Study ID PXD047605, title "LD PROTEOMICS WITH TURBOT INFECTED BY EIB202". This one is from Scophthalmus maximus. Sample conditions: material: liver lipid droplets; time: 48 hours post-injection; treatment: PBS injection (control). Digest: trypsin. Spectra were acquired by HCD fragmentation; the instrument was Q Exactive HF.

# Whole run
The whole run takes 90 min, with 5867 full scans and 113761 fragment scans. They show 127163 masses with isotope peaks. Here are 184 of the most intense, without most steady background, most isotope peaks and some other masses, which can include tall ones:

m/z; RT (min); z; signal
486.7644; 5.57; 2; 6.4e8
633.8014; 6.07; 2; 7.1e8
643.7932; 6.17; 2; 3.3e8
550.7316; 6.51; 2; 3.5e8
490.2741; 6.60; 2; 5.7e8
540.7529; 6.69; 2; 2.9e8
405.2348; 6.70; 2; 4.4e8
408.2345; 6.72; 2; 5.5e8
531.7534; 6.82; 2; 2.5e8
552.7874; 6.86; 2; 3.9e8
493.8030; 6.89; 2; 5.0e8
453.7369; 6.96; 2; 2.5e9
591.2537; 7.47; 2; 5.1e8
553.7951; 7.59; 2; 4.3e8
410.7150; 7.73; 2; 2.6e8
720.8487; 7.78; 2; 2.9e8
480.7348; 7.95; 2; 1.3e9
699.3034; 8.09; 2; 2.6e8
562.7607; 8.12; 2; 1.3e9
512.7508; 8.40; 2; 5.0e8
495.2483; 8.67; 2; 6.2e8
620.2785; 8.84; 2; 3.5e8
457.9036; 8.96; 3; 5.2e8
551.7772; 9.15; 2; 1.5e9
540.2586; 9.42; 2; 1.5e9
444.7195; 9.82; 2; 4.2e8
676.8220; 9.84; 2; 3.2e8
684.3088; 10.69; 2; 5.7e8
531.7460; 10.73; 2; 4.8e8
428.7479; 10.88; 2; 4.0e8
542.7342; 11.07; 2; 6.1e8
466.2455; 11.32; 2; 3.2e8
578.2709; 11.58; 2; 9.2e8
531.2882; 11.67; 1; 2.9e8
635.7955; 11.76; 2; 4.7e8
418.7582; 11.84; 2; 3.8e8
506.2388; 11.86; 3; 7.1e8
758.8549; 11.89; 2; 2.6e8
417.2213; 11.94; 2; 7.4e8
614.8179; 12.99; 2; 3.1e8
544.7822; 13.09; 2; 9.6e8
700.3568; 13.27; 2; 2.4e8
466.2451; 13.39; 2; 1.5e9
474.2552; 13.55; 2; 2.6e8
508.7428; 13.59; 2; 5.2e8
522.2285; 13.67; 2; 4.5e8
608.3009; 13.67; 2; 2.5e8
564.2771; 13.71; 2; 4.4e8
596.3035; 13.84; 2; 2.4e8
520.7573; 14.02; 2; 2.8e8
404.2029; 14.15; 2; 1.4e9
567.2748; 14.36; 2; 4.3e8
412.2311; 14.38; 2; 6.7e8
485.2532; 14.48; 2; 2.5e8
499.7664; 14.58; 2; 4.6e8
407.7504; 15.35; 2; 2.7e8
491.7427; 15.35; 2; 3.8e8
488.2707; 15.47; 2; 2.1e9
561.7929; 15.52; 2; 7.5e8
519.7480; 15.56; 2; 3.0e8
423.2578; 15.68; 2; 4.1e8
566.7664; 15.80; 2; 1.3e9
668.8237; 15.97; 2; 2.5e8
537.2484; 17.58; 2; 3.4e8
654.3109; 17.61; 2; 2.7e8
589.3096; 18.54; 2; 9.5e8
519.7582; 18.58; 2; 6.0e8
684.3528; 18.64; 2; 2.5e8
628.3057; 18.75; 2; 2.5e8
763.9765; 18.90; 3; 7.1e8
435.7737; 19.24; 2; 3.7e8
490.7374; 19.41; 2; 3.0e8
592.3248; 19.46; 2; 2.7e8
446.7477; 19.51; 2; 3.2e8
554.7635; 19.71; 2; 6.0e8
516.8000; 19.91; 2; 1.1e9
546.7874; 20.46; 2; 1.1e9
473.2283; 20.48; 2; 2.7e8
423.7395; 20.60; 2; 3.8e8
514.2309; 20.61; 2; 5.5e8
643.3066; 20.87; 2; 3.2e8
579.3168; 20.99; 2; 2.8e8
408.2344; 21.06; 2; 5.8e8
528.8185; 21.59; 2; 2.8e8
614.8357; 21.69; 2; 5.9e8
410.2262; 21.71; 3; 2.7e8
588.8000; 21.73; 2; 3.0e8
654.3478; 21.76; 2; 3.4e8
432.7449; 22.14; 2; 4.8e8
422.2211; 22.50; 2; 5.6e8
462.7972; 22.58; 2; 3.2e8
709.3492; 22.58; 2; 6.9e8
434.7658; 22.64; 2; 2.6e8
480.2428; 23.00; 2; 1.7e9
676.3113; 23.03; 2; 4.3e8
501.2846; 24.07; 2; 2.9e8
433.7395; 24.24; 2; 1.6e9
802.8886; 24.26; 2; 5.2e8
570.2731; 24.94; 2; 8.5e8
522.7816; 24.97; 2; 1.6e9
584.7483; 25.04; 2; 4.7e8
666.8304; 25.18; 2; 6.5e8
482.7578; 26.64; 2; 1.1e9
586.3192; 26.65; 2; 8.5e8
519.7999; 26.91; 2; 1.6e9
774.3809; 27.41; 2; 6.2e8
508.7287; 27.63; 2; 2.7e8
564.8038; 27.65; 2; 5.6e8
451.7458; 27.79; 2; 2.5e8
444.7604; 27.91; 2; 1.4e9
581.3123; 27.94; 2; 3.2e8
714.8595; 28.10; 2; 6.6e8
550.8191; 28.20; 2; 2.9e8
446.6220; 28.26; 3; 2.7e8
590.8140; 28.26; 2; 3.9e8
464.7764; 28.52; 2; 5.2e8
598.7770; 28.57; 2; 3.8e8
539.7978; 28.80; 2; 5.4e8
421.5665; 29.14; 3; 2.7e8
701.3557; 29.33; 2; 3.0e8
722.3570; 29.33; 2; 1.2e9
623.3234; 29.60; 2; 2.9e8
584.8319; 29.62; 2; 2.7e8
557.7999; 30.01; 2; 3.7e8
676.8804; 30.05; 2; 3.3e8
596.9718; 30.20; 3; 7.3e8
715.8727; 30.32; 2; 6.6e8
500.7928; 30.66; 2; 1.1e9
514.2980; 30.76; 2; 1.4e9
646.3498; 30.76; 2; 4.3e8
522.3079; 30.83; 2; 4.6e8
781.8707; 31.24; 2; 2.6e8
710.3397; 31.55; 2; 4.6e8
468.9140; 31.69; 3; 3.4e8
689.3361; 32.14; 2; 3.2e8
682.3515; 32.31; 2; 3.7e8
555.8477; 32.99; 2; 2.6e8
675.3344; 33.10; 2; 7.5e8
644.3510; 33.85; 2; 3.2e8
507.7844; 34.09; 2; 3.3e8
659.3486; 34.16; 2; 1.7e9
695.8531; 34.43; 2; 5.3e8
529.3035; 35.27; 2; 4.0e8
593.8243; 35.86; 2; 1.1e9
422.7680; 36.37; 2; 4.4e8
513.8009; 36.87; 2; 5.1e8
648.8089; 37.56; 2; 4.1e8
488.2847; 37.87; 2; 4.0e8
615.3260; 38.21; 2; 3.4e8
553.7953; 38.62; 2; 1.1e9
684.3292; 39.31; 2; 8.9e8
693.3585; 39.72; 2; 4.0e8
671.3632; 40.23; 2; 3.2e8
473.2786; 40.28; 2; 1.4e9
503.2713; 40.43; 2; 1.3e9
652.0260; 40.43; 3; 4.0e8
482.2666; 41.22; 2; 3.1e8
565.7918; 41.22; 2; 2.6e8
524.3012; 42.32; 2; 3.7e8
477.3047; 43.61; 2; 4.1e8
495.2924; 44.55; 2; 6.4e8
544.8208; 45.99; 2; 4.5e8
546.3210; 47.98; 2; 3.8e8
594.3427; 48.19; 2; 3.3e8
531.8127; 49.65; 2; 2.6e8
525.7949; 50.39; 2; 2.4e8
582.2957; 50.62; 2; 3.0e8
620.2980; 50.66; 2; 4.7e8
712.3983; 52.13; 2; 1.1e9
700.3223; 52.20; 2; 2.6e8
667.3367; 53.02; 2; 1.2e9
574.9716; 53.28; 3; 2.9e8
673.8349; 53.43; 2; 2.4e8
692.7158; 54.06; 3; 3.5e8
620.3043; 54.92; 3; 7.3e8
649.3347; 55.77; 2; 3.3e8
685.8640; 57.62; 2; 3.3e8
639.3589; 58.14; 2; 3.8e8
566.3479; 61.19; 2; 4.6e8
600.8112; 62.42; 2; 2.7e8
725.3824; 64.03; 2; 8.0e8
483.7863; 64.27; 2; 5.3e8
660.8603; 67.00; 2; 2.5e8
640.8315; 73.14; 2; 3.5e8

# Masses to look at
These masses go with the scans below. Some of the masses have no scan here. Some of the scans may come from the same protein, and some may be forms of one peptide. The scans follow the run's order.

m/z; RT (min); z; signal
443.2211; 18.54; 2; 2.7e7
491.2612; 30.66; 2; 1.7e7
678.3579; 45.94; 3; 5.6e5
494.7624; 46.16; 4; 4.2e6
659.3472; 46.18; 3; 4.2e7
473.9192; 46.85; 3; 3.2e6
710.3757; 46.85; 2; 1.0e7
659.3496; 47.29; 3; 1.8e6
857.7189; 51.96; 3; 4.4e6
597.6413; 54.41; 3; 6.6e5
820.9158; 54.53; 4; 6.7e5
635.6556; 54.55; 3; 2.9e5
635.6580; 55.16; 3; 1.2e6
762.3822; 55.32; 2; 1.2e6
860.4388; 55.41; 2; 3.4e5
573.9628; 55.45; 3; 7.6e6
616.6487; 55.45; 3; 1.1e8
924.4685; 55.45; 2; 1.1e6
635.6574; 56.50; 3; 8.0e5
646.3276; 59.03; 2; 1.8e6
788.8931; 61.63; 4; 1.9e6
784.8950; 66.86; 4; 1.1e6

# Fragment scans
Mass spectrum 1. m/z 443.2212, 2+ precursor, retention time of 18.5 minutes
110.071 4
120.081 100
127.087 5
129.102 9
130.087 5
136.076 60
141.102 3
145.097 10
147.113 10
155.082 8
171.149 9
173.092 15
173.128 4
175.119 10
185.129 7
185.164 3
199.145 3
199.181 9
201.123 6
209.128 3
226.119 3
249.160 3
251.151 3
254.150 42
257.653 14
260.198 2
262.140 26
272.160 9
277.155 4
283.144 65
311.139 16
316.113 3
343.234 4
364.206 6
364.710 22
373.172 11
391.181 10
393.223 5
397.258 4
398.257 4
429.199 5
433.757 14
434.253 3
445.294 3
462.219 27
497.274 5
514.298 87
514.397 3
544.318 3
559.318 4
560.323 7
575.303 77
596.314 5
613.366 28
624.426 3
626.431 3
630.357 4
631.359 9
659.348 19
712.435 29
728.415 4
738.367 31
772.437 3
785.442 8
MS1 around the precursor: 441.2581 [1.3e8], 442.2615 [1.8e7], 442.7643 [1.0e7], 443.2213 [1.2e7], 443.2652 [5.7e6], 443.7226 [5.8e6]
Rank 1: FYLAEDK
Confidence: near certain, 99%
Could also be: none
Ion assignments: imm. F = 120.081 | y1-H2O = 129.102 | y1-NH3 = 130.087 | imm. Y = 136.076 | y1 = 147.113 | int(LA) = 185.129 | int(YL-CO) = 249.160 | y2 = 262.140 | int(YL) = 277.155 | a2 = 283.144 | b2 = 311.139 | int(AED) = 316.113 | y3-H2O = 373.172 | y3 = 391.181 | int(LAED) = 429.199 | y4 = 462.219 | y5 = 575.303 | y6 = 738.367

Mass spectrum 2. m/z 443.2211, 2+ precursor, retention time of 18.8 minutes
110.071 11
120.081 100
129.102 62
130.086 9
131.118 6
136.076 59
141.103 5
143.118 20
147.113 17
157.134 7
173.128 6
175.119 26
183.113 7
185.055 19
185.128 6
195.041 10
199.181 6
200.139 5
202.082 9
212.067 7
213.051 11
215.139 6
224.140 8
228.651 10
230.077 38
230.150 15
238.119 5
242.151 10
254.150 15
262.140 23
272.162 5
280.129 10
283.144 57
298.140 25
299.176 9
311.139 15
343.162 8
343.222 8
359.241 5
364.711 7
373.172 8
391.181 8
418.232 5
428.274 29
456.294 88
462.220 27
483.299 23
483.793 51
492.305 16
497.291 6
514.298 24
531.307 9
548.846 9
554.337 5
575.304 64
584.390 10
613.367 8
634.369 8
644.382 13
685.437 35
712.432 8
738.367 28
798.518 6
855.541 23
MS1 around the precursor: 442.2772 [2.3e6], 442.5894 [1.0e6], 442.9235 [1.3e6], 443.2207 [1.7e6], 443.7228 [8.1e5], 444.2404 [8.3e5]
The same precursor as scan 1 and at about the same time. Recurring here: that scan's b2, y1, y2, y3, y4, y5 and y6.
Rank 1: FYLAEDK
Confidence: near certain, 99%
Could also be: none
Ion assignments: imm. F = 120.081 | y1-H2O = 129.102 | y1-NH3 = 130.086 | imm. Y = 136.076 | y1 = 147.113 | y2 = 262.140 | a2 = 283.144 | b2 = 311.139 | y3-H2O = 373.172 | y3 = 391.181 | y4 = 462.220 | y5 = 575.304 | y6 = 738.367

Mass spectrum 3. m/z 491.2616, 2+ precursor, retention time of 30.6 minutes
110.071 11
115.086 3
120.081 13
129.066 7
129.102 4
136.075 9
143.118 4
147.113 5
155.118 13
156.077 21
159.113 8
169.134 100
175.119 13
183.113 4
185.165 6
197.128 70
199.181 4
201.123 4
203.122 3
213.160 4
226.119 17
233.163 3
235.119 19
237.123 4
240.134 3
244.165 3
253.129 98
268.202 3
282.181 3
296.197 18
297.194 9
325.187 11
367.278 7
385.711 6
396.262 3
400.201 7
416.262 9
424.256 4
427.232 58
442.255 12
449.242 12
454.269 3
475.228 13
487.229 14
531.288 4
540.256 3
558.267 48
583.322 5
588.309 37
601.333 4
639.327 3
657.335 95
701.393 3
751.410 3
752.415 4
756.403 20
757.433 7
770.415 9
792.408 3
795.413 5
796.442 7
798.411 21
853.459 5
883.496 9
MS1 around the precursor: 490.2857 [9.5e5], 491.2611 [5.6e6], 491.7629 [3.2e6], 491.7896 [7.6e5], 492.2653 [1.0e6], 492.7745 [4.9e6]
Rank 1: GAPVVASFPH
Confidence: near certain, 99%
Could also be: none
Ion assignments: imm. H = 110.071 | imm. F = 120.081 | b2 = 129.066 | y1 = 156.077 | int(PV-CO) = 169.134 | int(PV) = 197.128 | b3 = 226.119 | y2-H2O = 235.119 | y2 = 253.129 | int(PVV) = 296.197 | a4 = 297.194 | b4 = 325.187 | a5 = 396.262 | y3 = 400.201 | b5 = 424.256 | y8^2+ = 427.232 | int(PVVAS) = 454.269 | y4 = 487.229 | y5-H2O = 540.256 | y5 = 558.267 | int(PVVASF) = 601.333 | y6-H2O = 639.327 | y6 = 657.335 | y7 = 756.403 | y8 = 853.459

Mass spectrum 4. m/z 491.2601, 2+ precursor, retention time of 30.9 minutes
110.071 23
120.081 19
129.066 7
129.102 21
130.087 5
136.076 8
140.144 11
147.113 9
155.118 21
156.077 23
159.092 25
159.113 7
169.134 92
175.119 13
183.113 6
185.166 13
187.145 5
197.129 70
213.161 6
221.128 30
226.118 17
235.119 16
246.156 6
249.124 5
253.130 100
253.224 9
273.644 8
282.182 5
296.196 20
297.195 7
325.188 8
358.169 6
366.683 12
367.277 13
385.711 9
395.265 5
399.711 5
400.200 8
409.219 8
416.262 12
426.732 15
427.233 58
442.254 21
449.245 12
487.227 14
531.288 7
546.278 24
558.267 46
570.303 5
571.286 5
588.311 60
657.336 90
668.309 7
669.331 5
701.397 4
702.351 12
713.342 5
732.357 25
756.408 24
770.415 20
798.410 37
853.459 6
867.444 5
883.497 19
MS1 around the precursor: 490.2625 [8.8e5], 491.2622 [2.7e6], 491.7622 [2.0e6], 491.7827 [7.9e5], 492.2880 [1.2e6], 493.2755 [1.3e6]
Same precursor as scan 3 and at about the same time. Recurring here: that scan's y2, y3, y4, y5, y6, y7, y8 and y8^2+.
Rank 1: GAPVVASFPH
Confidence: near certain, 99%
Could also be: none
Ion assignments: imm. H = 110.071 | imm. F = 120.081 | b2 = 129.066 | y1 = 156.077 | b3 = 226.118 | y2-H2O = 235.119 | y2 = 253.130 | int(PVV) = 296.196 | b4 = 325.188 | y3 = 400.200 | y8^2+ = 427.233 | y4 = 487.227 | y5 = 558.267 | y6 = 657.336 | y7 = 756.408 | y8 = 853.459

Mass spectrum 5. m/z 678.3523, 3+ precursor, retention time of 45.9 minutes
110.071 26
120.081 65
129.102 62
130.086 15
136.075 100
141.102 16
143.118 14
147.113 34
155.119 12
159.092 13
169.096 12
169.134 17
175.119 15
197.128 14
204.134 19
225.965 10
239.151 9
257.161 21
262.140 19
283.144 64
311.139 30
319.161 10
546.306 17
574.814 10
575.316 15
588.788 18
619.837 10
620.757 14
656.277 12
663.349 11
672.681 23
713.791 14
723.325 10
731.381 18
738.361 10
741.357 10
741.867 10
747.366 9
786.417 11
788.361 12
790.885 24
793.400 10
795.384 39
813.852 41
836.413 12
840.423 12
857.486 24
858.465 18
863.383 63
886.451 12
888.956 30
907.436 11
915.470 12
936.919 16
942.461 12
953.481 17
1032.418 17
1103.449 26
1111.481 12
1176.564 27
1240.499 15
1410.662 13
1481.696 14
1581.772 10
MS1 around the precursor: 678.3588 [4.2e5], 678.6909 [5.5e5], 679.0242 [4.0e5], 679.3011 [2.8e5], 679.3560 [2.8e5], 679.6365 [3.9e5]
Rank 1: KGAPVVASFPHFYLAE[Carbamidomethyl]DK
Confidence: toss-up, 40%
Could also be: KGAPVVASFPHFYLAED[Carbamidomethyl]K (long shot, 10%); KGAPVVASFPH[Carbamidomethyl]FYLAEDK (long shot, 5%); anything else (toss-up, 45%)
Ion assignments (top candidate): imm. H = 110.071 | b3-H2O^2+ = 120.081 | y1-H2O = 129.102 | y1-NH3 = 130.086 | imm. Y = 136.075 | y1 = 147.113 | b2-NH3 = 169.096 | int(PV-CO) = 169.134 | int(PV) = 197.128 | b3-H2O = 239.151 | b3 = 257.161 | y2 = 262.140 | int(FY-CO) = 283.144 | int(FY) = 311.139 | b11^2+ = 546.306 | y9^2+ = 588.788 | b12^2+ = 619.837 | prec-NH3^3+ = 672.681 | y12^2+ = 741.357 | y13^2+ = 790.885 | y6 = 795.384 | y14^2+ = 840.423 | b9 = 857.486 | b16^2+ = 886.451 | y15^2+ = 888.956 | y16-H2O^2+ = 915.470 | y7 = 942.461 | y9 = 1176.564 | y11 = 1410.662 | y12 = 1481.696

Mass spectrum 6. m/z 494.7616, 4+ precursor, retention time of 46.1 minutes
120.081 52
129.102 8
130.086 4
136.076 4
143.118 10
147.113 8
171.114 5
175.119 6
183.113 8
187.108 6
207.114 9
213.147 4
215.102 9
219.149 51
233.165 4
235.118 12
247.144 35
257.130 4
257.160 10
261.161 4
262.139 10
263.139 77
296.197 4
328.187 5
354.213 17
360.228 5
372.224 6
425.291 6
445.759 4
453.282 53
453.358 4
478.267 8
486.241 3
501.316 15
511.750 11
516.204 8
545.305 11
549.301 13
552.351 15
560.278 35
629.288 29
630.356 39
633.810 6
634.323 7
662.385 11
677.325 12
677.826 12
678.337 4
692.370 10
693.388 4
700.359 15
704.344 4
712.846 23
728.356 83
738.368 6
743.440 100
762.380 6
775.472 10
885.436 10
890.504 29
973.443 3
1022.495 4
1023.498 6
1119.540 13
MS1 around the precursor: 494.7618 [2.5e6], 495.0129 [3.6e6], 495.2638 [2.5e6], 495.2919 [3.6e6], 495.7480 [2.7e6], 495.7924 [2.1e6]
Relative to scan 1, this peptide measures about 1090.59 Da heavier. The peaks in common include scan 1's y1, y2 and y6.
Rank 1: KGAPVVASFPHFYLAEDK
Confidence: near certain, 99%
Could also be: none
Ion assignments: b3-H2O^2+ = 120.081 | y1-H2O = 129.102 | y1-NH3 = 130.086 | imm. Y = 136.076 | y1 = 147.113 | b3 = 257.160 | y2 = 262.139 | int(PVV) = 296.197 | b4 = 354.213 | b5 = 453.282 | y8^2+ = 511.750 | b6 = 552.351 | y9^2+ = 560.278 | y10^2+ = 633.810 | y11^2+ = 677.325 | y11^2+ isotope = 677.826 | b13-H2O^2+ = 692.370 | b8-NH3 = 693.388 | y12^2+ = 712.846 | y6 = 738.368 | y13^2+ = 762.380 | y7 = 885.436 | y8 = 1022.495 | y9 = 1119.540
Further peaks fit a co-eluting peptide: VFLENVIR (2+), giving y1 = 175.119 | b2 = 247.144 | b3 = 360.228 | y4 = 501.316 | y5 = 630.356 | y6 = 743.440 | y7 = 890.504

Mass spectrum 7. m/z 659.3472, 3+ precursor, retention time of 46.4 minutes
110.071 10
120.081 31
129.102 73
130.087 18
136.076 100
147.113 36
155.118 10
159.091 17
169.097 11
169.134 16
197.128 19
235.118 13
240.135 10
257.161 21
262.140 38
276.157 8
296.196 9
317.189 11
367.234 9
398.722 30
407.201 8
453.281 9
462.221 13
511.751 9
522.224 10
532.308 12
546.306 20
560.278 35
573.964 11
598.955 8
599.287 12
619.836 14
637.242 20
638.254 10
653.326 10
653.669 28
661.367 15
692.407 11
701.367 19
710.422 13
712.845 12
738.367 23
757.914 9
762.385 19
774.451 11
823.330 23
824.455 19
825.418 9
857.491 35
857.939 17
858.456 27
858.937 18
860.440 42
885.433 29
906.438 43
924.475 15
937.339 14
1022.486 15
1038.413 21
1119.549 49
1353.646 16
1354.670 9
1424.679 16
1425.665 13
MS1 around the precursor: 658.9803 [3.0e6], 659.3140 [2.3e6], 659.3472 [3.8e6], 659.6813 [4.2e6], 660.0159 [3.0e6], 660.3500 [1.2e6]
The same neutral mass as scan 6, in a different charge state and at about the same time. Recurring here: that scan's y6, y7, y8, y8^2+, y9, y9^2+, y12^2+ and y13^2+.
Rank 1: KGAPVVASFPHFYLAEDK
Confidence: near certain, 99%
Could also be: none
Ion assignments: imm. H = 110.071 | b3-H2O^2+ = 120.081 | y1-H2O = 129.102 | y1-NH3 = 130.087 | imm. Y = 136.076 | y1 = 147.113 | b2-NH3 = 169.097 | int(PV-CO) = 169.134 | int(PV) = 197.128 | int(PH) = 235.118 | b3-NH3 = 240.135 | b3 = 257.161 | y2 = 262.140 | int(PVV) = 296.196 | int(APVV) = 367.234 | b5 = 453.281 | y4 = 462.221 | y8^2+ = 511.751 | b11^2+ = 546.306 | y9^2+ = 560.278 | y15^3+ = 573.964 | b12^2+ = 619.836 | prec-NH3^3+ = 653.669 | b8-H2O = 692.407 | b13^2+ = 701.367 | b8 = 710.422 | y12^2+ = 712.845 | y6 = 738.367 | b14^2+ = 757.914 | y13^2+ = 762.385 | b9 = 857.491 | b16^2+ = 857.939 | y15^2+ = 860.440 | y7 = 885.433 | y17^2+ = 924.475 | y8 = 1022.486 | y9 = 1119.549 | y11 = 1353.646 | y12 = 1424.679

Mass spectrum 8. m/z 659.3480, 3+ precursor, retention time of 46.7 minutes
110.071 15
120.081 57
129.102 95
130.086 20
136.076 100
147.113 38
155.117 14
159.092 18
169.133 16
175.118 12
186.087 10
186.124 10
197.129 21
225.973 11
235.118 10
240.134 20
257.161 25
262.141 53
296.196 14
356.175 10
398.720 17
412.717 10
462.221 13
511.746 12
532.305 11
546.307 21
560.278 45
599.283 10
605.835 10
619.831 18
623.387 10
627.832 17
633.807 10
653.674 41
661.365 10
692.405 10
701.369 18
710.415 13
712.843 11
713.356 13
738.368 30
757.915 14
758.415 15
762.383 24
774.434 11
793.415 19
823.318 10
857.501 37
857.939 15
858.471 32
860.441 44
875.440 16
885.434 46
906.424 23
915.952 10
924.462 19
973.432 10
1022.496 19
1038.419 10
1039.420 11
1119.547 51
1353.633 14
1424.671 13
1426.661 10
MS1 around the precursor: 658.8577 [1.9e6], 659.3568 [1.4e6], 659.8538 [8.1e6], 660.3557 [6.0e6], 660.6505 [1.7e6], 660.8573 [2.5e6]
The same precursor as scan 7 and at about the same time. Recurring here: scan 7's y9, y9^2+, y11, y12, y12^2+, y13^2+, y15^2+ and y17^2+.
Rank 1: KGAPVVASFPHFYLAEDK
Confidence: near certain, 99%
Could also be: none
Ion assignments: imm. H = 110.071 | b3-H2O^2+ = 120.081 | y1-H2O = 129.102 | y1-NH3 = 130.086 | imm. Y = 136.076 | y1 = 147.113 | int(PV-CO) = 169.133 | b2 = 186.124 | int(PV) = 197.129 | int(PH) = 235.118 | b3-NH3 = 240.134 | b3 = 257.161 | y2 = 262.141 | int(PVV) = 296.196 | y4 = 462.221 | y8^2+ = 511.746 | b11^2+ = 546.307 | y9^2+ = 560.278 | b12^2+ = 619.831 | b7 = 623.387 | y10^2+ = 633.807 | prec-NH3^3+ = 653.674 | b8-H2O = 692.405 | b13^2+ = 701.369 | b8 = 710.415 | y12^2+ = 712.843 | y6 = 738.368 | b14^2+ = 757.915 | b14^2+ isotope = 758.415 | y13^2+ = 762.383 | b15^2+ = 793.415 | b9 = 857.501 | b16^2+ = 857.939 | y15^2+ = 860.441 | y7 = 885.434 | y17-NH3^2+ = 915.952 | y17^2+ = 924.462 | y8 = 1022.496 | y9 = 1119.547 | y11 = 1353.633 | y12 = 1424.671

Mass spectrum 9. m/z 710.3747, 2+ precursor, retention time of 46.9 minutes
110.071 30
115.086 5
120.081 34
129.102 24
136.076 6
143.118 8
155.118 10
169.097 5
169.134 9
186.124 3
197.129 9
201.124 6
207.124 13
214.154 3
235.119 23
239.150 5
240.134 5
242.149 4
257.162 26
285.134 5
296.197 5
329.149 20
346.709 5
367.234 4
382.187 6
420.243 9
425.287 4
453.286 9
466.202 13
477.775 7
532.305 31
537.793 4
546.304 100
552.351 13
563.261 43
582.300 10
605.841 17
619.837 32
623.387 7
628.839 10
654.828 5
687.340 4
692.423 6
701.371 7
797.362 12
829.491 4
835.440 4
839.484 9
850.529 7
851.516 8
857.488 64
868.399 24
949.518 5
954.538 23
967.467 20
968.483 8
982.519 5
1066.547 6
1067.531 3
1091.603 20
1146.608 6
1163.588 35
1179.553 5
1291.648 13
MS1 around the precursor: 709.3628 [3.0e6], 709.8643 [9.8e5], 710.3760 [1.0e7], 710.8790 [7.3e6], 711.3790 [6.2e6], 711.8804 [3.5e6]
Against scan 6, the neutral mass is about 556.28 Da lighter. Recurring here: that scan's b3, b5 and b6. Moved by the same mass: scan 6's y7 to 329.149 (y2 here), y9 to 563.261 (y4 here).
Rank 1: KGAPVVASFPHFY
Confidence: near certain, 99%
Could also be: none
Ion assignments: imm. H = 110.071 | imm. F = 120.081 | imm. Y = 136.076 | b2-NH3 = 169.097 | int(PV-CO) = 169.134 | b2 = 186.124 | int(PV) = 197.129 | int(PH-CO) = 207.124 | int(PH) = 235.119 | b3-H2O = 239.150 | b3-NH3 = 240.134 | b3 = 257.162 | int(HF) = 285.134 | int(PVV) = 296.197 | y2 = 329.149 | b8-H2O^2+ = 346.709 | int(APVV) = 367.234 | int(FPH) = 382.187 | b9-H2O^2+ = 420.243 | a5 = 425.287 | b5 = 453.286 | b10^2+ = 477.775 | b11-NH3^2+ = 537.793 | b11^2+ = 546.304 | b6 = 552.351 | y4 = 563.261 | y10^2+ = 582.300 | b12^2+ = 619.837 | b7 = 623.387 | prec-H2O^2+ = 701.371 | y6 = 797.362 | a9 = 829.491 | b9-H2O = 839.484 | b9 = 857.488 | y7 = 868.399 | b10 = 954.538 | y8 = 967.467 | b11 = 1091.603 | y10 = 1163.588 | y12 = 1291.648

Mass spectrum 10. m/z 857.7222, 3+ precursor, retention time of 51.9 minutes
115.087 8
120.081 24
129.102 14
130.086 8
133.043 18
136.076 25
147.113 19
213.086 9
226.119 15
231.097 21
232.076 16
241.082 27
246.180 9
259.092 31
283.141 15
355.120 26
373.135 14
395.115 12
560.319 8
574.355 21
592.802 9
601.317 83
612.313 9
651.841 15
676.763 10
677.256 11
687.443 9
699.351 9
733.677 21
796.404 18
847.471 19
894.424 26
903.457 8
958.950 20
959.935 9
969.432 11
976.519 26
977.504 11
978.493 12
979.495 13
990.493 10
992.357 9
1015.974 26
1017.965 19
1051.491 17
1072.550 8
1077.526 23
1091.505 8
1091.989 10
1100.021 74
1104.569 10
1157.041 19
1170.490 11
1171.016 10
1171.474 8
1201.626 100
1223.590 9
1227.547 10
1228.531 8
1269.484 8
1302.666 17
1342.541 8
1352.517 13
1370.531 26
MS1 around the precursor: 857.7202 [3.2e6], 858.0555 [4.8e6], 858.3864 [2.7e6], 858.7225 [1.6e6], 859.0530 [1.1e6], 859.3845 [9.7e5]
Rank 1: EENPANEGFC[Carbamidomethyl]VTPQEC[Carbamidomethyl]LGTGLVK, carrying a sodium ion in place of a proton (+21.982 Da) at an undetermined site
Confidence: very likely, 90%
Could also be: none
Ion assignments: imm. F = 120.081 | y1-H2O = 129.102 | y1-NH3 = 130.086 | imm. C(cam) = 133.043 | y1 = 147.113 | int(PQ) = 226.119 | a2 = 231.097 | b2-H2O = 241.082 | y2 = 246.180 | b2 = 259.092 | int(NPA) = 283.141 | b3-H2O = 355.120 | b3 = 373.135 | y6 = 574.355 | y11-NH3^2+ = 592.802 | y11^2+ = 601.317 | y12^2+ = 651.841 | y7 = 687.443 | y20^3+ = 733.677 | y8 = 847.471 | y17^2+ = 958.950 | y9 = 976.519 | y18^2+ = 1015.974 | y19^2+ = 1051.491 | y20-NH3^2+ = 1091.505 | y20^2+ = 1100.021 | y10 = 1104.569 | y21^2+ = 1157.041 | y11 = 1201.626 | b11 = 1269.484 | y12 = 1302.666 | a12 = 1342.541 | b12-H2O = 1352.517 | b12 = 1370.531

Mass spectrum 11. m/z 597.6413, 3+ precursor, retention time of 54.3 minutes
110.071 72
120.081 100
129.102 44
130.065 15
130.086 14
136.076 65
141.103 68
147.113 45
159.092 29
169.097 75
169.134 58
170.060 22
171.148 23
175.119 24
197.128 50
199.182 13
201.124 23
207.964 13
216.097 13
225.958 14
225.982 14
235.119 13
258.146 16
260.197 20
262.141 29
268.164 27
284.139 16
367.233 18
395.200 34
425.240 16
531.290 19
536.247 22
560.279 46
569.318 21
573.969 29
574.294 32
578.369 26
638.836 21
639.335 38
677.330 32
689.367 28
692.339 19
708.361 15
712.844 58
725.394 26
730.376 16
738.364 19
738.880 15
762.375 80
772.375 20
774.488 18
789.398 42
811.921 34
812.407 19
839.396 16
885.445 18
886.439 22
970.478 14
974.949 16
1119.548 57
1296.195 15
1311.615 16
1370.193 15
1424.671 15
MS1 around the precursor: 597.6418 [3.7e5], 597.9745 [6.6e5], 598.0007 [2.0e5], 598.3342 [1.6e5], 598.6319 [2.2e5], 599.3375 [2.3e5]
Against scan 6, this peptide measures about 185.12 Da lighter. Recurring here: that scan's y2, y6, y7, y9, y9^2+, y11^2+, y12^2+ and y13^2+. Shifted by that mass: that scan's b4 to 169.097 (b2 here), b5 to 268.164 (b3 here), b6 to 367.233 (b4 here).
Rank 1: APVVASFPHFYLAEDK
Confidence: near certain, 99%
Could also be: none
Ion assignments: imm. H = 110.071 | imm. F = 120.081 | y1-H2O = 129.102 | y1-NH3 = 130.086 | imm. Y = 136.076 | a2 = 141.103 | y1 = 147.113 | b2 = 169.097 | int(PV-CO) = 169.134 | int(PV) = 197.128 | int(PH) = 235.119 | int(VAS) = 258.146 | y2 = 262.141 | b3 = 268.164 | b4 = 367.233 | y9^2+ = 560.279 | y11^2+ = 677.330 | y12^2+ = 712.844 | y6 = 738.364 | y13^2+ = 762.375 | y14^2+ = 811.921 | y7 = 885.445 | y9 = 1119.548 | y12 = 1424.671

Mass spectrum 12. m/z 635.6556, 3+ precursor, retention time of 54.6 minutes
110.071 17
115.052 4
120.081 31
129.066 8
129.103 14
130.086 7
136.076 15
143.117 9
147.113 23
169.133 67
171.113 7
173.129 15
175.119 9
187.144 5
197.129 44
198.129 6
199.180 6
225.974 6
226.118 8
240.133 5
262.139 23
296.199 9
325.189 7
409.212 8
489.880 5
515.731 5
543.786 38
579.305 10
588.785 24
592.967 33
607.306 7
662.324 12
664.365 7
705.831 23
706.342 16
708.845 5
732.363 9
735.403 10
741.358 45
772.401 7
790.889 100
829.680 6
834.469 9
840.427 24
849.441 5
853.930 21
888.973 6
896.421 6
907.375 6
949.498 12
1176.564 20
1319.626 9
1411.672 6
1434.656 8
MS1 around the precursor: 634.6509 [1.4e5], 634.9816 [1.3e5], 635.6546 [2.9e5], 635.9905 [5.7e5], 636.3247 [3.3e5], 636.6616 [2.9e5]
Compared with scan 3, the neutral mass is about 923.44 Da heavier. Recurring here: that scan's b2, b3 and b4. Shifted by that mass: scan 3's y2 to 1176.564 (y9 here).
Rank 1: GAPVVASFPH[Carbamidomethyl]FYLAEDK
Confidence: toss-up, 55%
Could also be: GAPVVASFPHFYLAE[Carbamidomethyl]DK (long shot, 10%); anything else (long shot, 35%)
Ion assignments (top candidate): imm. H = 110.071 | imm. F = 120.081 | b2 = 129.066 | y1-H2O = 129.103 | y1-NH3 = 130.086 | imm. Y = 136.076 | int(VA-CO) = 143.117 | y1 = 147.113 | int(PV-CO) = 169.133 | int(VA) = 171.113 | int(PV) = 197.129 | b3 = 226.118 | y2 = 262.139 | int(PVV) = 296.199 | b4 = 325.189 | y9^2+ = 588.785 | y15^3+ = 592.967 | y10^2+ = 662.324 | y11^2+ = 705.831 | y12-H2O^2+ = 732.363 | y12^2+ = 741.358 | y13^2+ = 790.889 | y14^2+ = 840.427 | y9 = 1176.564

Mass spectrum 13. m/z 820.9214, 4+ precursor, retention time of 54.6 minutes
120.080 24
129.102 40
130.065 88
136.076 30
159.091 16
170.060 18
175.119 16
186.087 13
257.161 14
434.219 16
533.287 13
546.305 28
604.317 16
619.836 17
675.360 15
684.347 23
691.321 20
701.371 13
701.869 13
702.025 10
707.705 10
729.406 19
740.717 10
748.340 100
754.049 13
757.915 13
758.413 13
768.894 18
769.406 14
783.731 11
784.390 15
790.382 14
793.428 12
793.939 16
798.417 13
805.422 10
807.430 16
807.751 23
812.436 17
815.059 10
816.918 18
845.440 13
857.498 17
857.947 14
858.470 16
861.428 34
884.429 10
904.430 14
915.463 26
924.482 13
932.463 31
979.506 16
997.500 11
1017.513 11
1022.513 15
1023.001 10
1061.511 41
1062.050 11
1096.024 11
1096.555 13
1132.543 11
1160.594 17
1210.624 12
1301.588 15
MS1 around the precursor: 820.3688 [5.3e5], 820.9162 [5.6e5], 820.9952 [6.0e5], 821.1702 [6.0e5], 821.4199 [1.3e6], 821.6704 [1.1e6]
Compared with scan 8, the neutral mass is about 1304.63 Da heavier. Recurring here: scan 8's b3, b9, b11^2+, b12^2+, b13^2+, b14^2+, b15^2+ and b16^2+.
Rank 1: KGAPVVASFPHFYLAEDKYVEAIGGM[Oxidation]SPQR
Confidence: near certain, 99%
Could also be: none
Ion assignments: b3-H2O^2+ = 120.080 | imm. Y = 136.076 | y1 = 175.119 | b3 = 257.161 | b11^2+ = 546.305 | b12^2+ = 619.836 | y7-CH4SO = 684.347 | y6 = 691.321 | b13^2+ = 701.371 | b13^2+ isotope = 701.869 | b19^3+ = 707.705 | b20^3+ = 740.717 | y7 = 748.340 | b14^2+ = 757.915 | b14^2+ isotope = 758.413 | b21^3+ = 783.731 | b15^2+ = 793.428 | b22^3+ = 807.430 | b9 = 857.498 | b16^2+ = 857.947 | y8 = 861.428 | b17^2+ = 915.463 | y9 = 932.463 | b18^2+ = 979.506 | y10 = 1061.511 | y11 = 1160.594 | b22^2+ = 1210.624

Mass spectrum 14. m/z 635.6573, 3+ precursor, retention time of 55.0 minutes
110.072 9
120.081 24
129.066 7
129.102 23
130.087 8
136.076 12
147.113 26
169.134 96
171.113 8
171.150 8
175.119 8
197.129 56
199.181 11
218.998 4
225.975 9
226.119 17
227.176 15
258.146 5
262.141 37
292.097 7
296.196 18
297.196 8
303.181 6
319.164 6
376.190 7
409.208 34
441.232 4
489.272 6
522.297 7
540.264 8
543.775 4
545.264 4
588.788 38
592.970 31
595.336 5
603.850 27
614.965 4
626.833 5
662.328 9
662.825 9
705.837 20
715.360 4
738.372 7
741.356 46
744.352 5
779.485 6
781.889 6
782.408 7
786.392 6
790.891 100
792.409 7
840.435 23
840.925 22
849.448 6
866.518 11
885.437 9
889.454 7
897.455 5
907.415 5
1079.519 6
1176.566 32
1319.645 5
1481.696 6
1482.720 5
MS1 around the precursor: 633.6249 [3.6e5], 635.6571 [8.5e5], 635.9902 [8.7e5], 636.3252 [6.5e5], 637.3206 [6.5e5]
Relative to scan 6, this peptide measures about 71.07 Da lighter. Shared peaks include that scan's y1, y2, y6 and y7.
Rank 1: GAPVVASFPH[Carbamidomethyl]FYLAEDK
Confidence: very likely, 90%
Could also be: none
Ion assignments: imm. H = 110.072 | imm. F = 120.081 | b2 = 129.066 | y1-H2O = 129.102 | y1-NH3 = 130.087 | imm. Y = 136.076 | y1 = 147.113 | int(PV-CO) = 169.134 | int(VA) = 171.113 | int(PV) = 197.129 | b3 = 226.119 | int(VAS) = 258.146 | y2 = 262.141 | int(PVV) = 296.196 | y8^2+ = 540.264 | y9^2+ = 588.788 | y15^3+ = 592.970 | y10^2+ = 662.328 | y10^2+ isotope = 662.825 | y11^2+ = 705.837 | int(PH[Carbamidomethyl]FYL) = 715.360 | y6 = 738.372 | y12^2+ = 741.356 | y13-H2O^2+ = 781.889 | int(PH[Carbamidomethyl]FYLA) = 786.392 | y13^2+ = 790.891 | y14^2+ = 840.435 | y7 = 885.437 | y8 = 1079.519 | y9 = 1176.566 | y12 = 1481.696

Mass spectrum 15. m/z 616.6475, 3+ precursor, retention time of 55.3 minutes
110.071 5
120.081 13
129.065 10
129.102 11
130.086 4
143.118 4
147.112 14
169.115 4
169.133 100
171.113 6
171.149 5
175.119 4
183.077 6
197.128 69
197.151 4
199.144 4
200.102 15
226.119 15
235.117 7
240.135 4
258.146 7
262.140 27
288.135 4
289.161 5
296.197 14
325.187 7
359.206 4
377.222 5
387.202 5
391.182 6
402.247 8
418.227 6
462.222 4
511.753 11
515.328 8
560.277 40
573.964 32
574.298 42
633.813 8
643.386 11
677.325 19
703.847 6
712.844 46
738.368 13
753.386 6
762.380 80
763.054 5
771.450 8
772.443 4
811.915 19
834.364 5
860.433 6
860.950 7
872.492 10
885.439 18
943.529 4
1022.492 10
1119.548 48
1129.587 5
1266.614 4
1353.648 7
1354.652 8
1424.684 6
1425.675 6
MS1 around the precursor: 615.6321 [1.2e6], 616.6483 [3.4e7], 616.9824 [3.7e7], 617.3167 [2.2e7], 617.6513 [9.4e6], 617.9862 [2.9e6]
Compared with scan 14, this peptide measures about 57.03 Da lighter. The peaks in common include that scan's b2, b3, y1, y2, y6 and y7. Shifted by that mass, divided by the ion's charge: that scan's y8 to 1022.492, y8^2+ to 511.753, y9 to 1119.548, y9^2+ to 560.277, y10^2+ to 633.813.
Rank 1: GAPVVASFPHFYLAEDK
Confidence: near certain, 99%
Could also be: none
Ion assignments: imm. H = 110.071 | imm. F = 120.081 | b2 = 129.065 | y1-H2O = 129.102 | y1-NH3 = 130.086 | int(VA-CO) = 143.118 | y1 = 147.112 | int(PV-CO) = 169.133 | int(VA) = 171.113 | int(VV-CO) = 171.149 | int(PV) = 197.128 | int(VV) = 199.144 | b3 = 226.119 | int(PH) = 235.117 | int(VAS-H2O) = 240.135 | int(VAS) = 258.146 | y2 = 262.140 | int(PVV) = 296.197 | b4 = 325.187 | y3 = 391.182 | y4 = 462.222 | y8^2+ = 511.753 | y9^2+ = 560.277 | y15^3+ = 573.964 | y15^3+ isotope = 574.298 | y10^2+ = 633.813 | y11^2+ = 677.325 | y12-H2O^2+ = 703.847 | y12^2+ = 712.844 | y6 = 738.368 | y13^2+ = 762.380 | y14^2+ = 811.915 | y15^2+ = 860.433 | y7 = 885.439 | y8 = 1022.492 | y9 = 1119.548 | y10 = 1266.614 | y11 = 1353.648 | y11 isotope = 1354.652 | y12 = 1424.684 | y12 isotope = 1425.675

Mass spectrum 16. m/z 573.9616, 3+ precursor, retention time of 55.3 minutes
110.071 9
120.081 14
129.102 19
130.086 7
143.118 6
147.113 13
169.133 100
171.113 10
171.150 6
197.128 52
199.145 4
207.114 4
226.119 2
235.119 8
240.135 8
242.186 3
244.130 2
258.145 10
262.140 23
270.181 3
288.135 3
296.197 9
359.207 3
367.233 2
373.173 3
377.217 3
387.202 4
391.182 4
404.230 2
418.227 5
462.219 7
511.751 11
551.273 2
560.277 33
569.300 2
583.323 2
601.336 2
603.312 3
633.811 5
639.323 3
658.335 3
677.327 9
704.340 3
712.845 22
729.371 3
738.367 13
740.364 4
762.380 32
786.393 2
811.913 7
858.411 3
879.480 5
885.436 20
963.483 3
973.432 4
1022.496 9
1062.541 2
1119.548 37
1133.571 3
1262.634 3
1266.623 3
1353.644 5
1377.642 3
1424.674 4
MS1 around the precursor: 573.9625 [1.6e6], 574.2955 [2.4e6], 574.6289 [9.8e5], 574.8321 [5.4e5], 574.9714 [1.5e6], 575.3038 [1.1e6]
Against scan 11, the neutral mass is about 71.04 Da lighter. The peaks in common include scan 11's y7, y9, y9^2+, y11^2+, y12, y12^2+, y13^2+ and y14^2+. Shifted by that mass: scan 11's b3 to 197.128 (b2 here), b4 to 296.197 (b3 here).
Rank 1: PVVASFPHFYLAEDK
Confidence: near certain, 99%
Could also be: none
Ion assignments: imm. H = 110.071 | imm. F = 120.081 | y1-H2O = 129.102 | y1-NH3 = 130.086 | int(VA-CO) = 143.118 | y1 = 147.113 | a2 = 169.133 | int(VA) = 171.113 | int(VV-CO) = 171.150 | b2 = 197.128 | int(VV) = 199.145 | int(PH) = 235.119 | int(VAS-H2O) = 240.135 | y2-H2O = 244.130 | int(VAS) = 258.145 | y2 = 262.140 | int(VVA) = 270.181 | b3 = 296.197 | b4 = 367.233 | y3-H2O = 373.173 | y3 = 391.182 | b8^2+ = 418.227 | y4 = 462.219 | y8^2+ = 511.751 | y9-H2O^2+ = 551.273 | y9^2+ = 560.277 | b6-H2O = 583.323 | b6 = 601.336 | y10^2+ = 633.811 | int(PHFYL) = 658.335 | y11^2+ = 677.327 | y12^2+ = 712.845 | int(PHFYLA) = 729.371 | y6 = 738.367 | y13^2+ = 762.380 | y14^2+ = 811.913 | y7 = 885.436 | y8 = 1022.496 | y9 = 1119.548 | y10 = 1266.623 | y11 = 1353.644 | y12 = 1424.674

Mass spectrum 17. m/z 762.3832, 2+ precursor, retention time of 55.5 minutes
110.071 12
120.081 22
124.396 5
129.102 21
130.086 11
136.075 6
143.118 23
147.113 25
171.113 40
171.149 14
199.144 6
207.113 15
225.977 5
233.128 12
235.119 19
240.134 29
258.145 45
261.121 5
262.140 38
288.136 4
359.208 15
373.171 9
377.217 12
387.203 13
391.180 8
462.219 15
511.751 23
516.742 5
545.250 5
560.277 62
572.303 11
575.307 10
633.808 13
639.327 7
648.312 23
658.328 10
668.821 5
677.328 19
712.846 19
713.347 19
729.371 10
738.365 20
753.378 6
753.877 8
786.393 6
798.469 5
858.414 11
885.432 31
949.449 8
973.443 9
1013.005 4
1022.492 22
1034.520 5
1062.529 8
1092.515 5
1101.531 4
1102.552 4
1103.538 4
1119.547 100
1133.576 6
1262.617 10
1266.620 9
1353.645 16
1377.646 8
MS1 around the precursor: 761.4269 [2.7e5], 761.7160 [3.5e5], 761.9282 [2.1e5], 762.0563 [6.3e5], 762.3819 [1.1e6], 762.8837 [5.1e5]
Against scan 16, the neutral mass is about 196.11 Da lighter. The peaks in common include scan 16's y8^2+, y9, y9^2+, y10, y10^2+, y11, y11^2+ and y12^2+.
Rank 1: VASFPHFYLAEDK
Confidence: near certain, 99%
Could also be: none
Ion assignments: imm. H = 110.071 | imm. F = 120.081 | y1-H2O = 129.102 | y1-NH3 = 130.086 | imm. Y = 136.075 | a2 = 143.118 | y1 = 147.113 | b2 = 171.113 | int(PH) = 235.119 | b3-H2O = 240.134 | b3 = 258.145 | y2 = 262.140 | y3-H2O = 373.171 | b4-H2O = 387.203 | y3 = 391.180 | y4 = 462.219 | y8^2+ = 511.751 | int(PHFY) = 545.250 | y9^2+ = 560.277 | y5 = 575.307 | y10^2+ = 633.808 | b6 = 639.327 | y11^2+ = 677.328 | y12^2+ = 712.846 | y12^2+ isotope = 713.347 | int(PHFYLA) = 729.371 | y6 = 738.365 | prec-H2O^2+ = 753.378 | prec-H2O^2+ isotope = 753.877 | b7 = 786.393 | y7 = 885.432 | b8 = 949.449 | y8 = 1022.492 | y9-H2O = 1101.531 | y9 = 1119.547 | b10 = 1133.576 | b11 = 1262.617 | y10 = 1266.620 | y11 = 1353.645 | b12 = 1377.646

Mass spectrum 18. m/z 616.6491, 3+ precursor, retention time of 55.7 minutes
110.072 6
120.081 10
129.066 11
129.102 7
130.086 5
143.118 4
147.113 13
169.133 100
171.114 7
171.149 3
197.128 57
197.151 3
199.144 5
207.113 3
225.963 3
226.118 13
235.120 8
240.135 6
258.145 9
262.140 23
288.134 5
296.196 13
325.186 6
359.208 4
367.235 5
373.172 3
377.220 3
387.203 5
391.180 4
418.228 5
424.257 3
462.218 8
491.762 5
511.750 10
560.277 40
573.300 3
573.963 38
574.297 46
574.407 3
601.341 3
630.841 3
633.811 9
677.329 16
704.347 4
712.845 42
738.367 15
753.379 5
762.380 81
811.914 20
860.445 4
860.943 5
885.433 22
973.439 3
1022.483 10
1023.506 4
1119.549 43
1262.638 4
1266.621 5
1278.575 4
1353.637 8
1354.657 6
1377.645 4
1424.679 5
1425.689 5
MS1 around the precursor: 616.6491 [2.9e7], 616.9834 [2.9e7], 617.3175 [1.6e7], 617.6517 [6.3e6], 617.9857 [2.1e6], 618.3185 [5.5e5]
The same precursor as scan 15 and at about the same time. The peaks in common include scan 15's y11, y11^2+, y12, y12^2+, y13^2+, y14^2+, y15^2+ and y15^3+.
Rank 1: GAPVVASFPHFYLAEDK
Confidence: near certain, 99%
Could also be: none
Ion assignments: imm. H = 110.072 | imm. F = 120.081 | b2 = 129.066 | y1-H2O = 129.102 | y1-NH3 = 130.086 | int(VA-CO) = 143.118 | y1 = 147.113 | int(PV-CO) = 169.133 | int(VA) = 171.114 | int(VV-CO) = 171.149 | int(PV) = 197.128 | int(VV) = 199.144 | b3 = 226.118 | int(PH) = 235.120 | int(VAS-H2O) = 240.135 | int(VAS) = 258.145 | y2 = 262.140 | int(PVV) = 296.196 | b4 = 325.186 | int(APVV) = 367.235 | y3-H2O = 373.172 | y3 = 391.180 | b5 = 424.257 | y4 = 462.218 | y8^2+ = 511.750 | y9^2+ = 560.277 | y15^3+ = 573.963 | y15^3+ isotope = 574.297 | y10^2+ = 633.811 | y11^2+ = 677.329 | y12^2+ = 712.845 | y6 = 738.367 | y13-H2O^2+ = 753.379 | y13^2+ = 762.380 | y14^2+ = 811.914 | y15^2+ = 860.445 | y15^2+ isotope = 860.943 | y7 = 885.433 | y8 = 1022.483 | y9 = 1119.549 | y10 = 1266.621 | y11 = 1353.637 | y12 = 1424.679 | y12 isotope = 1425.689

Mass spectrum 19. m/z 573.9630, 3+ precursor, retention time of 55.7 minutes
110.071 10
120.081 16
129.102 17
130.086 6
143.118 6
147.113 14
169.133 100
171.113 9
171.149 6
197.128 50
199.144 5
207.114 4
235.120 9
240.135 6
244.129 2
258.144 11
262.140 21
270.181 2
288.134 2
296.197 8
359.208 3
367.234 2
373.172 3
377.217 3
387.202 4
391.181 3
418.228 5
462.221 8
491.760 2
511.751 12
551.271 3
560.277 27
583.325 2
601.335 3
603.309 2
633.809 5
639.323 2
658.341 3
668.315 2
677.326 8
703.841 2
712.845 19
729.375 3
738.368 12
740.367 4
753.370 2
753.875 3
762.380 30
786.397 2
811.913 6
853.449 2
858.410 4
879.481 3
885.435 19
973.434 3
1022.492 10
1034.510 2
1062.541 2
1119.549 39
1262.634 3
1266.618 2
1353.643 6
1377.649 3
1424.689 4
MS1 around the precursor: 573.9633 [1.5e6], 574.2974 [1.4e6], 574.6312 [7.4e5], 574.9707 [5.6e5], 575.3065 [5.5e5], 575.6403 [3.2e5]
Same precursor as scan 16 and at about the same time. Shared peaks include that scan's y10, y10^2+, y11, y11^2+, y12, y12^2+, y13^2+ and y14^2+.
Rank 1: PVVASFPHFYLAEDK
Confidence: near certain, 99%
Could also be: none
Ion assignments: imm. H = 110.071 | imm. F = 120.081 | y1-H2O = 129.102 | y1-NH3 = 130.086 | int(VA-CO) = 143.118 | y1 = 147.113 | a2 = 169.133 | int(VA) = 171.113 | int(VV-CO) = 171.149 | b2 = 197.128 | int(VV) = 199.144 | int(PH) = 235.120 | int(VAS-H2O) = 240.135 | y2-H2O = 244.129 | int(VAS) = 258.144 | y2 = 262.140 | int(VVA) = 270.181 | b3 = 296.197 | b4 = 367.234 | y3-H2O = 373.172 | y3 = 391.181 | b8^2+ = 418.228 | y4 = 462.221 | b9^2+ = 491.760 | y8^2+ = 511.751 | y9-H2O^2+ = 551.271 | y9^2+ = 560.277 | b6-H2O = 583.325 | b6 = 601.335 | y10^2+ = 633.809 | y11-H2O^2+ = 668.315 | y11^2+ = 677.326 | y12-H2O^2+ = 703.841 | y12^2+ = 712.845 | int(PHFYLA) = 729.375 | y6 = 738.368 | y13-H2O^2+ = 753.370 | y13-NH3^2+ = 753.875 | y13^2+ = 762.380 | y14^2+ = 811.913 | y7 = 885.435 | y8 = 1022.492 | y9 = 1119.549 | y10 = 1266.618 | y11 = 1353.643 | y12 = 1424.689

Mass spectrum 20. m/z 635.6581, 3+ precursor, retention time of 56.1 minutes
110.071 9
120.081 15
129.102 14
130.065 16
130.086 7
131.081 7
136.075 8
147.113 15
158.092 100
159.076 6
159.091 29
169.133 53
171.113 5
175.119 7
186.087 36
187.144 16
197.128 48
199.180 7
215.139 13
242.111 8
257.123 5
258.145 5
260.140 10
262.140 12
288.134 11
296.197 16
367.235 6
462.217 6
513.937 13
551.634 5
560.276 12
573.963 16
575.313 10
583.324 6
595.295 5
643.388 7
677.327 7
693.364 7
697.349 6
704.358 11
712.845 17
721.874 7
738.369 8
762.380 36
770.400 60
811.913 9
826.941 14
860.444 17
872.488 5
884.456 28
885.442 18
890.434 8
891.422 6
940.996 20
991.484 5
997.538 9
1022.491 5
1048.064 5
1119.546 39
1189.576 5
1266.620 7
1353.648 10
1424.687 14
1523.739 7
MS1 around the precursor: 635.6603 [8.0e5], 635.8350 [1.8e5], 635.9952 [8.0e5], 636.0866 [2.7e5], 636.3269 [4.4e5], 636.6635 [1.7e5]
Same precursor as scan 14. A modification may sit on another residue here, which would move the fragments between the two sites. The peaks in common include scan 14's y1, y2, y6 and y7.
Rank 1: [Carbamidomethyl]-GAPVVASFPHFYLAEDK
Confidence: toss-up, 60%
Could also be: anything else (toss-up, 40%)
Ion assignments: imm. H = 110.071 | imm. F = 120.081 | y1-H2O = 129.102 | y1-NH3 = 130.086 | int(AS-CO) = 131.081 | imm. Y = 136.075 | y1 = 147.113 | a2 = 158.092 | int(AS) = 159.076 | int(PV-CO) = 169.133 | int(VA) = 171.113 | b2 = 186.087 | int(PV) = 197.128 | int(VAS) = 258.145 | y2 = 262.140 | int(PVV) = 296.197 | int(APVV) = 367.235 | y4 = 462.217 | y9^2+ = 560.276 | y15^3+ = 573.963 | y11^2+ = 677.327 | y12^2+ = 712.845 | y6 = 738.369 | y13^2+ = 762.380 | y14^2+ = 811.913 | y15^2+ = 860.444 | y7 = 885.442 | y8 = 1022.491 | y9 = 1119.546 | y10 = 1266.620 | y11 = 1353.648 | y12 = 1424.687 | y13 = 1523.739

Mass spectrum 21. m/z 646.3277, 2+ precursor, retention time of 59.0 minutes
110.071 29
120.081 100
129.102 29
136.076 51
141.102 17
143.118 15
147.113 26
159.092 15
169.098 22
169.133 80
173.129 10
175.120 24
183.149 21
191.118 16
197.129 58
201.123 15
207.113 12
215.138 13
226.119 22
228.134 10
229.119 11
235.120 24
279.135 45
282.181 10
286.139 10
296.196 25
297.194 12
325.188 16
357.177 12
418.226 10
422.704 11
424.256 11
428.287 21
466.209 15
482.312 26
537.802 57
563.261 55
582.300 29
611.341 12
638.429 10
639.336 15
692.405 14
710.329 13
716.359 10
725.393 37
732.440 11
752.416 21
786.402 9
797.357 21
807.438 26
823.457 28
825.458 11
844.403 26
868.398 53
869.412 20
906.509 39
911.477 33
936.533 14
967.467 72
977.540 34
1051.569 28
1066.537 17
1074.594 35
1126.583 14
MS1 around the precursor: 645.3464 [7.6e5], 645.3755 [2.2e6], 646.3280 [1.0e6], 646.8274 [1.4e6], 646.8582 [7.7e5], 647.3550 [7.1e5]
Compared with scan 9, this peptide measures about 128.09 Da lighter. Recurring here: scan 9's y4, y6, y7, y8 and y10^2+. Shifted by that mass: scan 9's b5 to 325.188 (b4 here), b6 to 424.256 (b5 here).
Rank 1: GAPVVASFPHFY
Confidence: near certain, 99%
Could also be: none
Ion assignments: imm. H = 110.071 | imm. F = 120.081 | imm. Y = 136.076 | b3 = 226.119 | int(PVV) = 296.196 | a4 = 297.194 | b4 = 325.188 | b5 = 424.256 | y3 = 466.209 | y4 = 563.261 | y10^2+ = 582.300 | y5 = 710.329 | y6 = 797.357 | y7 = 868.398 | y8 = 967.467 | y9 = 1066.537

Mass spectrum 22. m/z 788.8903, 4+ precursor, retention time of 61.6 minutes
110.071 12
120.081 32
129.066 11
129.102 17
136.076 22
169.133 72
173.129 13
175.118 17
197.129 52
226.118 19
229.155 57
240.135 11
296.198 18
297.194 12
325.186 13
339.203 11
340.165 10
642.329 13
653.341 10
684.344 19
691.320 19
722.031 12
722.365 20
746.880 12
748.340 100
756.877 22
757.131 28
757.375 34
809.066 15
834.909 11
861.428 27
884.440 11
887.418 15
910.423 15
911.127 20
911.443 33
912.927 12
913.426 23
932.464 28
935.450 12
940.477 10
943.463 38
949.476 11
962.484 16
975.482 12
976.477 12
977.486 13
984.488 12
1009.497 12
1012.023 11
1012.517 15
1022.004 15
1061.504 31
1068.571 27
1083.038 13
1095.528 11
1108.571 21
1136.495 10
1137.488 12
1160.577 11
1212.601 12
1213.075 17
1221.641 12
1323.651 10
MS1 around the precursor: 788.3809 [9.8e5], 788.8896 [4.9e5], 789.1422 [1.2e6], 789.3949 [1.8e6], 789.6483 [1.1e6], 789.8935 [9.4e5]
Against scan 13, this peptide measures about 128.12 Da lighter. The peaks in common include that scan's y1, y6, y7, y8, y9, y10 and y11.
Rank 1: GAPVVASFPHFYLAEDKYVEAIGGM[Oxidation]SPQR
Confidence: near certain, 99%
Could also be: none
Ion assignments: imm. H = 110.071 | imm. F = 120.081 | b2 = 129.066 | imm. Y = 136.076 | y1 = 175.118 | b3 = 226.118 | int(PVV) = 296.198 | a4 = 297.194 | b4 = 325.186 | y7-CH4SO = 684.344 | y6 = 691.320 | y7 = 748.340 | y27^4+ = 756.877 | y27^4+ isotope = 757.131 | y8 = 861.428 | y24^3+ = 910.423 | y9 = 932.464 | y17^2+ = 940.477 | y25^3+ = 943.463 | y26^3+ = 976.477 | y18^2+ = 1022.004 | y10 = 1061.504 | y19^2+ = 1095.528 | y11 = 1160.577 | y21^2+ = 1212.601 | y12 = 1323.651

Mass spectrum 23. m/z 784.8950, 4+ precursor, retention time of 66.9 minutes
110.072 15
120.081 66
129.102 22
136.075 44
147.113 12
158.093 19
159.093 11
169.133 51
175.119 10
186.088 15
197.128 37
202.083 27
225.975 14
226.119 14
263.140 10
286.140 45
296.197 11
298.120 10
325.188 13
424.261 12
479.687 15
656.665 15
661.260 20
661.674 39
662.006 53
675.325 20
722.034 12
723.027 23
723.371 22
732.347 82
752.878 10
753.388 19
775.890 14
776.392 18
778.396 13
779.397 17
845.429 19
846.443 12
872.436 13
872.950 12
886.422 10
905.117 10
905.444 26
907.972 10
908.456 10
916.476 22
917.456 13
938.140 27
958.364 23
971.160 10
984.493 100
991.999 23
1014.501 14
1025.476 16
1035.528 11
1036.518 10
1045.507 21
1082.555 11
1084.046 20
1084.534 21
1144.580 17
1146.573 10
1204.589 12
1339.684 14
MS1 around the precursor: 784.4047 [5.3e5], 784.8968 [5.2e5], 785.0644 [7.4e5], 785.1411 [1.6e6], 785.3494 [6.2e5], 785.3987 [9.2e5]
Compared with scan 22, this peptide measures about 15.98 Da lighter. Shared peaks include scan 22's b3, b4 and y1. Moved by the same mass: scan 22's y6 to 675.325, y7 to 732.347, y8 to 845.429, y9 to 916.476, y10 to 1045.507.
Rank 1: GAPVVASFPHFYLAEDKYVEAIGGMSPQR
Confidence: very likely, 90%
Could also be: none
Ion assignments: imm. H = 110.072 | imm. F = 120.081 | imm. Y = 136.075 | y1-NH3 = 158.093 | y1 = 175.119 | b3 = 226.119 | int(PVV) = 296.197 | b4 = 325.188 | b5 = 424.261 | y6 = 675.325 | y7 = 732.347 | y27^4+ = 752.878 | y14^2+ = 775.890 | y14^2+ isotope = 776.392 | y8 = 845.429 | y24^3+ = 905.117 | y24^3+ isotope = 905.444 | y9 = 916.476 | y25^3+ = 938.140 | y26^3+ = 971.160 | y10 = 1045.507 | y11 = 1144.580 | b21^2+ = 1146.573 | y21^2+ = 1204.589

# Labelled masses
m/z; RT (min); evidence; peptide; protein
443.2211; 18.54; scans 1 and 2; FYLAEDK; Putative lysosome membrane protein 2 (A0A2U9CGW8)
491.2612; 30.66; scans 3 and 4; GAPVVASFPH; Putative lysosome membrane protein 2 (A0A2U9CGW8)
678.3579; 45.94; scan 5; KGAPVVASFPHFYLAE[Carbamidomethyl]DK (only a guess); Putative lysosome membrane protein 2 (A0A2U9CGW8), if the peptide is right
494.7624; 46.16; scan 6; KGAPVVASFPHFYLAEDK; Putative lysosome membrane protein 2 (A0A2U9CGW8)
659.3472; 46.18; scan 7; KGAPVVASFPHFYLAEDK; Putative lysosome membrane protein 2 (A0A2U9CGW8)
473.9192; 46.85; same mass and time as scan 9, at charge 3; KGAPVVASFPHFY; Putative lysosome membrane protein 2 (A0A2U9CGW8)
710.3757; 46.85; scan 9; KGAPVVASFPHFY; Putative lysosome membrane protein 2 (A0A2U9CGW8)
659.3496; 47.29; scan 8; KGAPVVASFPHFYLAEDK; Putative lysosome membrane protein 2 (A0A2U9CGW8)
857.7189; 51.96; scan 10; EENPANEGFC[Carbamidomethyl]VTPQEC[Carbamidomethyl]LGTGLVK and a sodium ion in place of a proton (+21.982 Da), position not fixed by the fragments; Putative lysosome membrane protein 2 (A0A2U9CGW8)
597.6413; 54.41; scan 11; APVVASFPHFYLAEDK; Putative lysosome membrane protein 2 (A0A2U9CGW8)
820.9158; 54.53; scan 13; KGAPVVASFPHFYLAEDKYVEAIGGM[Oxidation]SPQR; Putative lysosome membrane protein 2 (A0A2U9CGW8)
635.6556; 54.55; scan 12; GAPVVASFPH[Carbamidomethyl]FYLAEDK (uncertain); Putative lysosome membrane protein 2 (A0A2U9CGW8), if the peptide is right
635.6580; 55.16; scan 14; GAPVVASFPH[Carbamidomethyl]FYLAEDK; Putative lysosome membrane protein 2 (A0A2U9CGW8)
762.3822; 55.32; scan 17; VASFPHFYLAEDK; Putative lysosome membrane protein 2 (A0A2U9CGW8)
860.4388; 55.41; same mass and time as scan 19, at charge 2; PVVASFPHFYLAEDK; Putative lysosome membrane protein 2 (A0A2U9CGW8)
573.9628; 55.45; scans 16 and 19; PVVASFPHFYLAEDK; Putative lysosome membrane protein 2 (A0A2U9CGW8)
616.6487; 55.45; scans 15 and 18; GAPVVASFPHFYLAEDK; Putative lysosome membrane protein 2 (A0A2U9CGW8)
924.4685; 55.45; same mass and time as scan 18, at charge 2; GAPVVASFPHFYLAEDK; Putative lysosome membrane protein 2 (A0A2U9CGW8)
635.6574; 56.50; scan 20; [Carbamidomethyl]-GAPVVASFPHFYLAEDK (uncertain); Putative lysosome membrane protein 2 (A0A2U9CGW8), if the peptide is right
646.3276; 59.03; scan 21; GAPVVASFPHFY; Putative lysosome membrane protein 2 (A0A2U9CGW8)
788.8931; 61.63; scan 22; GAPVVASFPHFYLAEDKYVEAIGGM[Oxidation]SPQR; Putative lysosome membrane protein 2 (A0A2U9CGW8)
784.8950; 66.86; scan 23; GAPVVASFPHFYLAEDKYVEAIGGMSPQR; Putative lysosome membrane protein 2 (A0A2U9CGW8)

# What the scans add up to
- Scans 1, 2, 3, 4, 6, 7, 8, 9, 10, 11, 13, 14, 15, 16, 17, 18, 19, 21, 22 and 23: 12 peptides of Putative lysosome membrane protein 2 (SMAX5B_013777, A0A2U9CGW8). These scans cover residues 359-381 and 387-416 of its 570 residues. Scans 5, 12 and 20 may belong here too.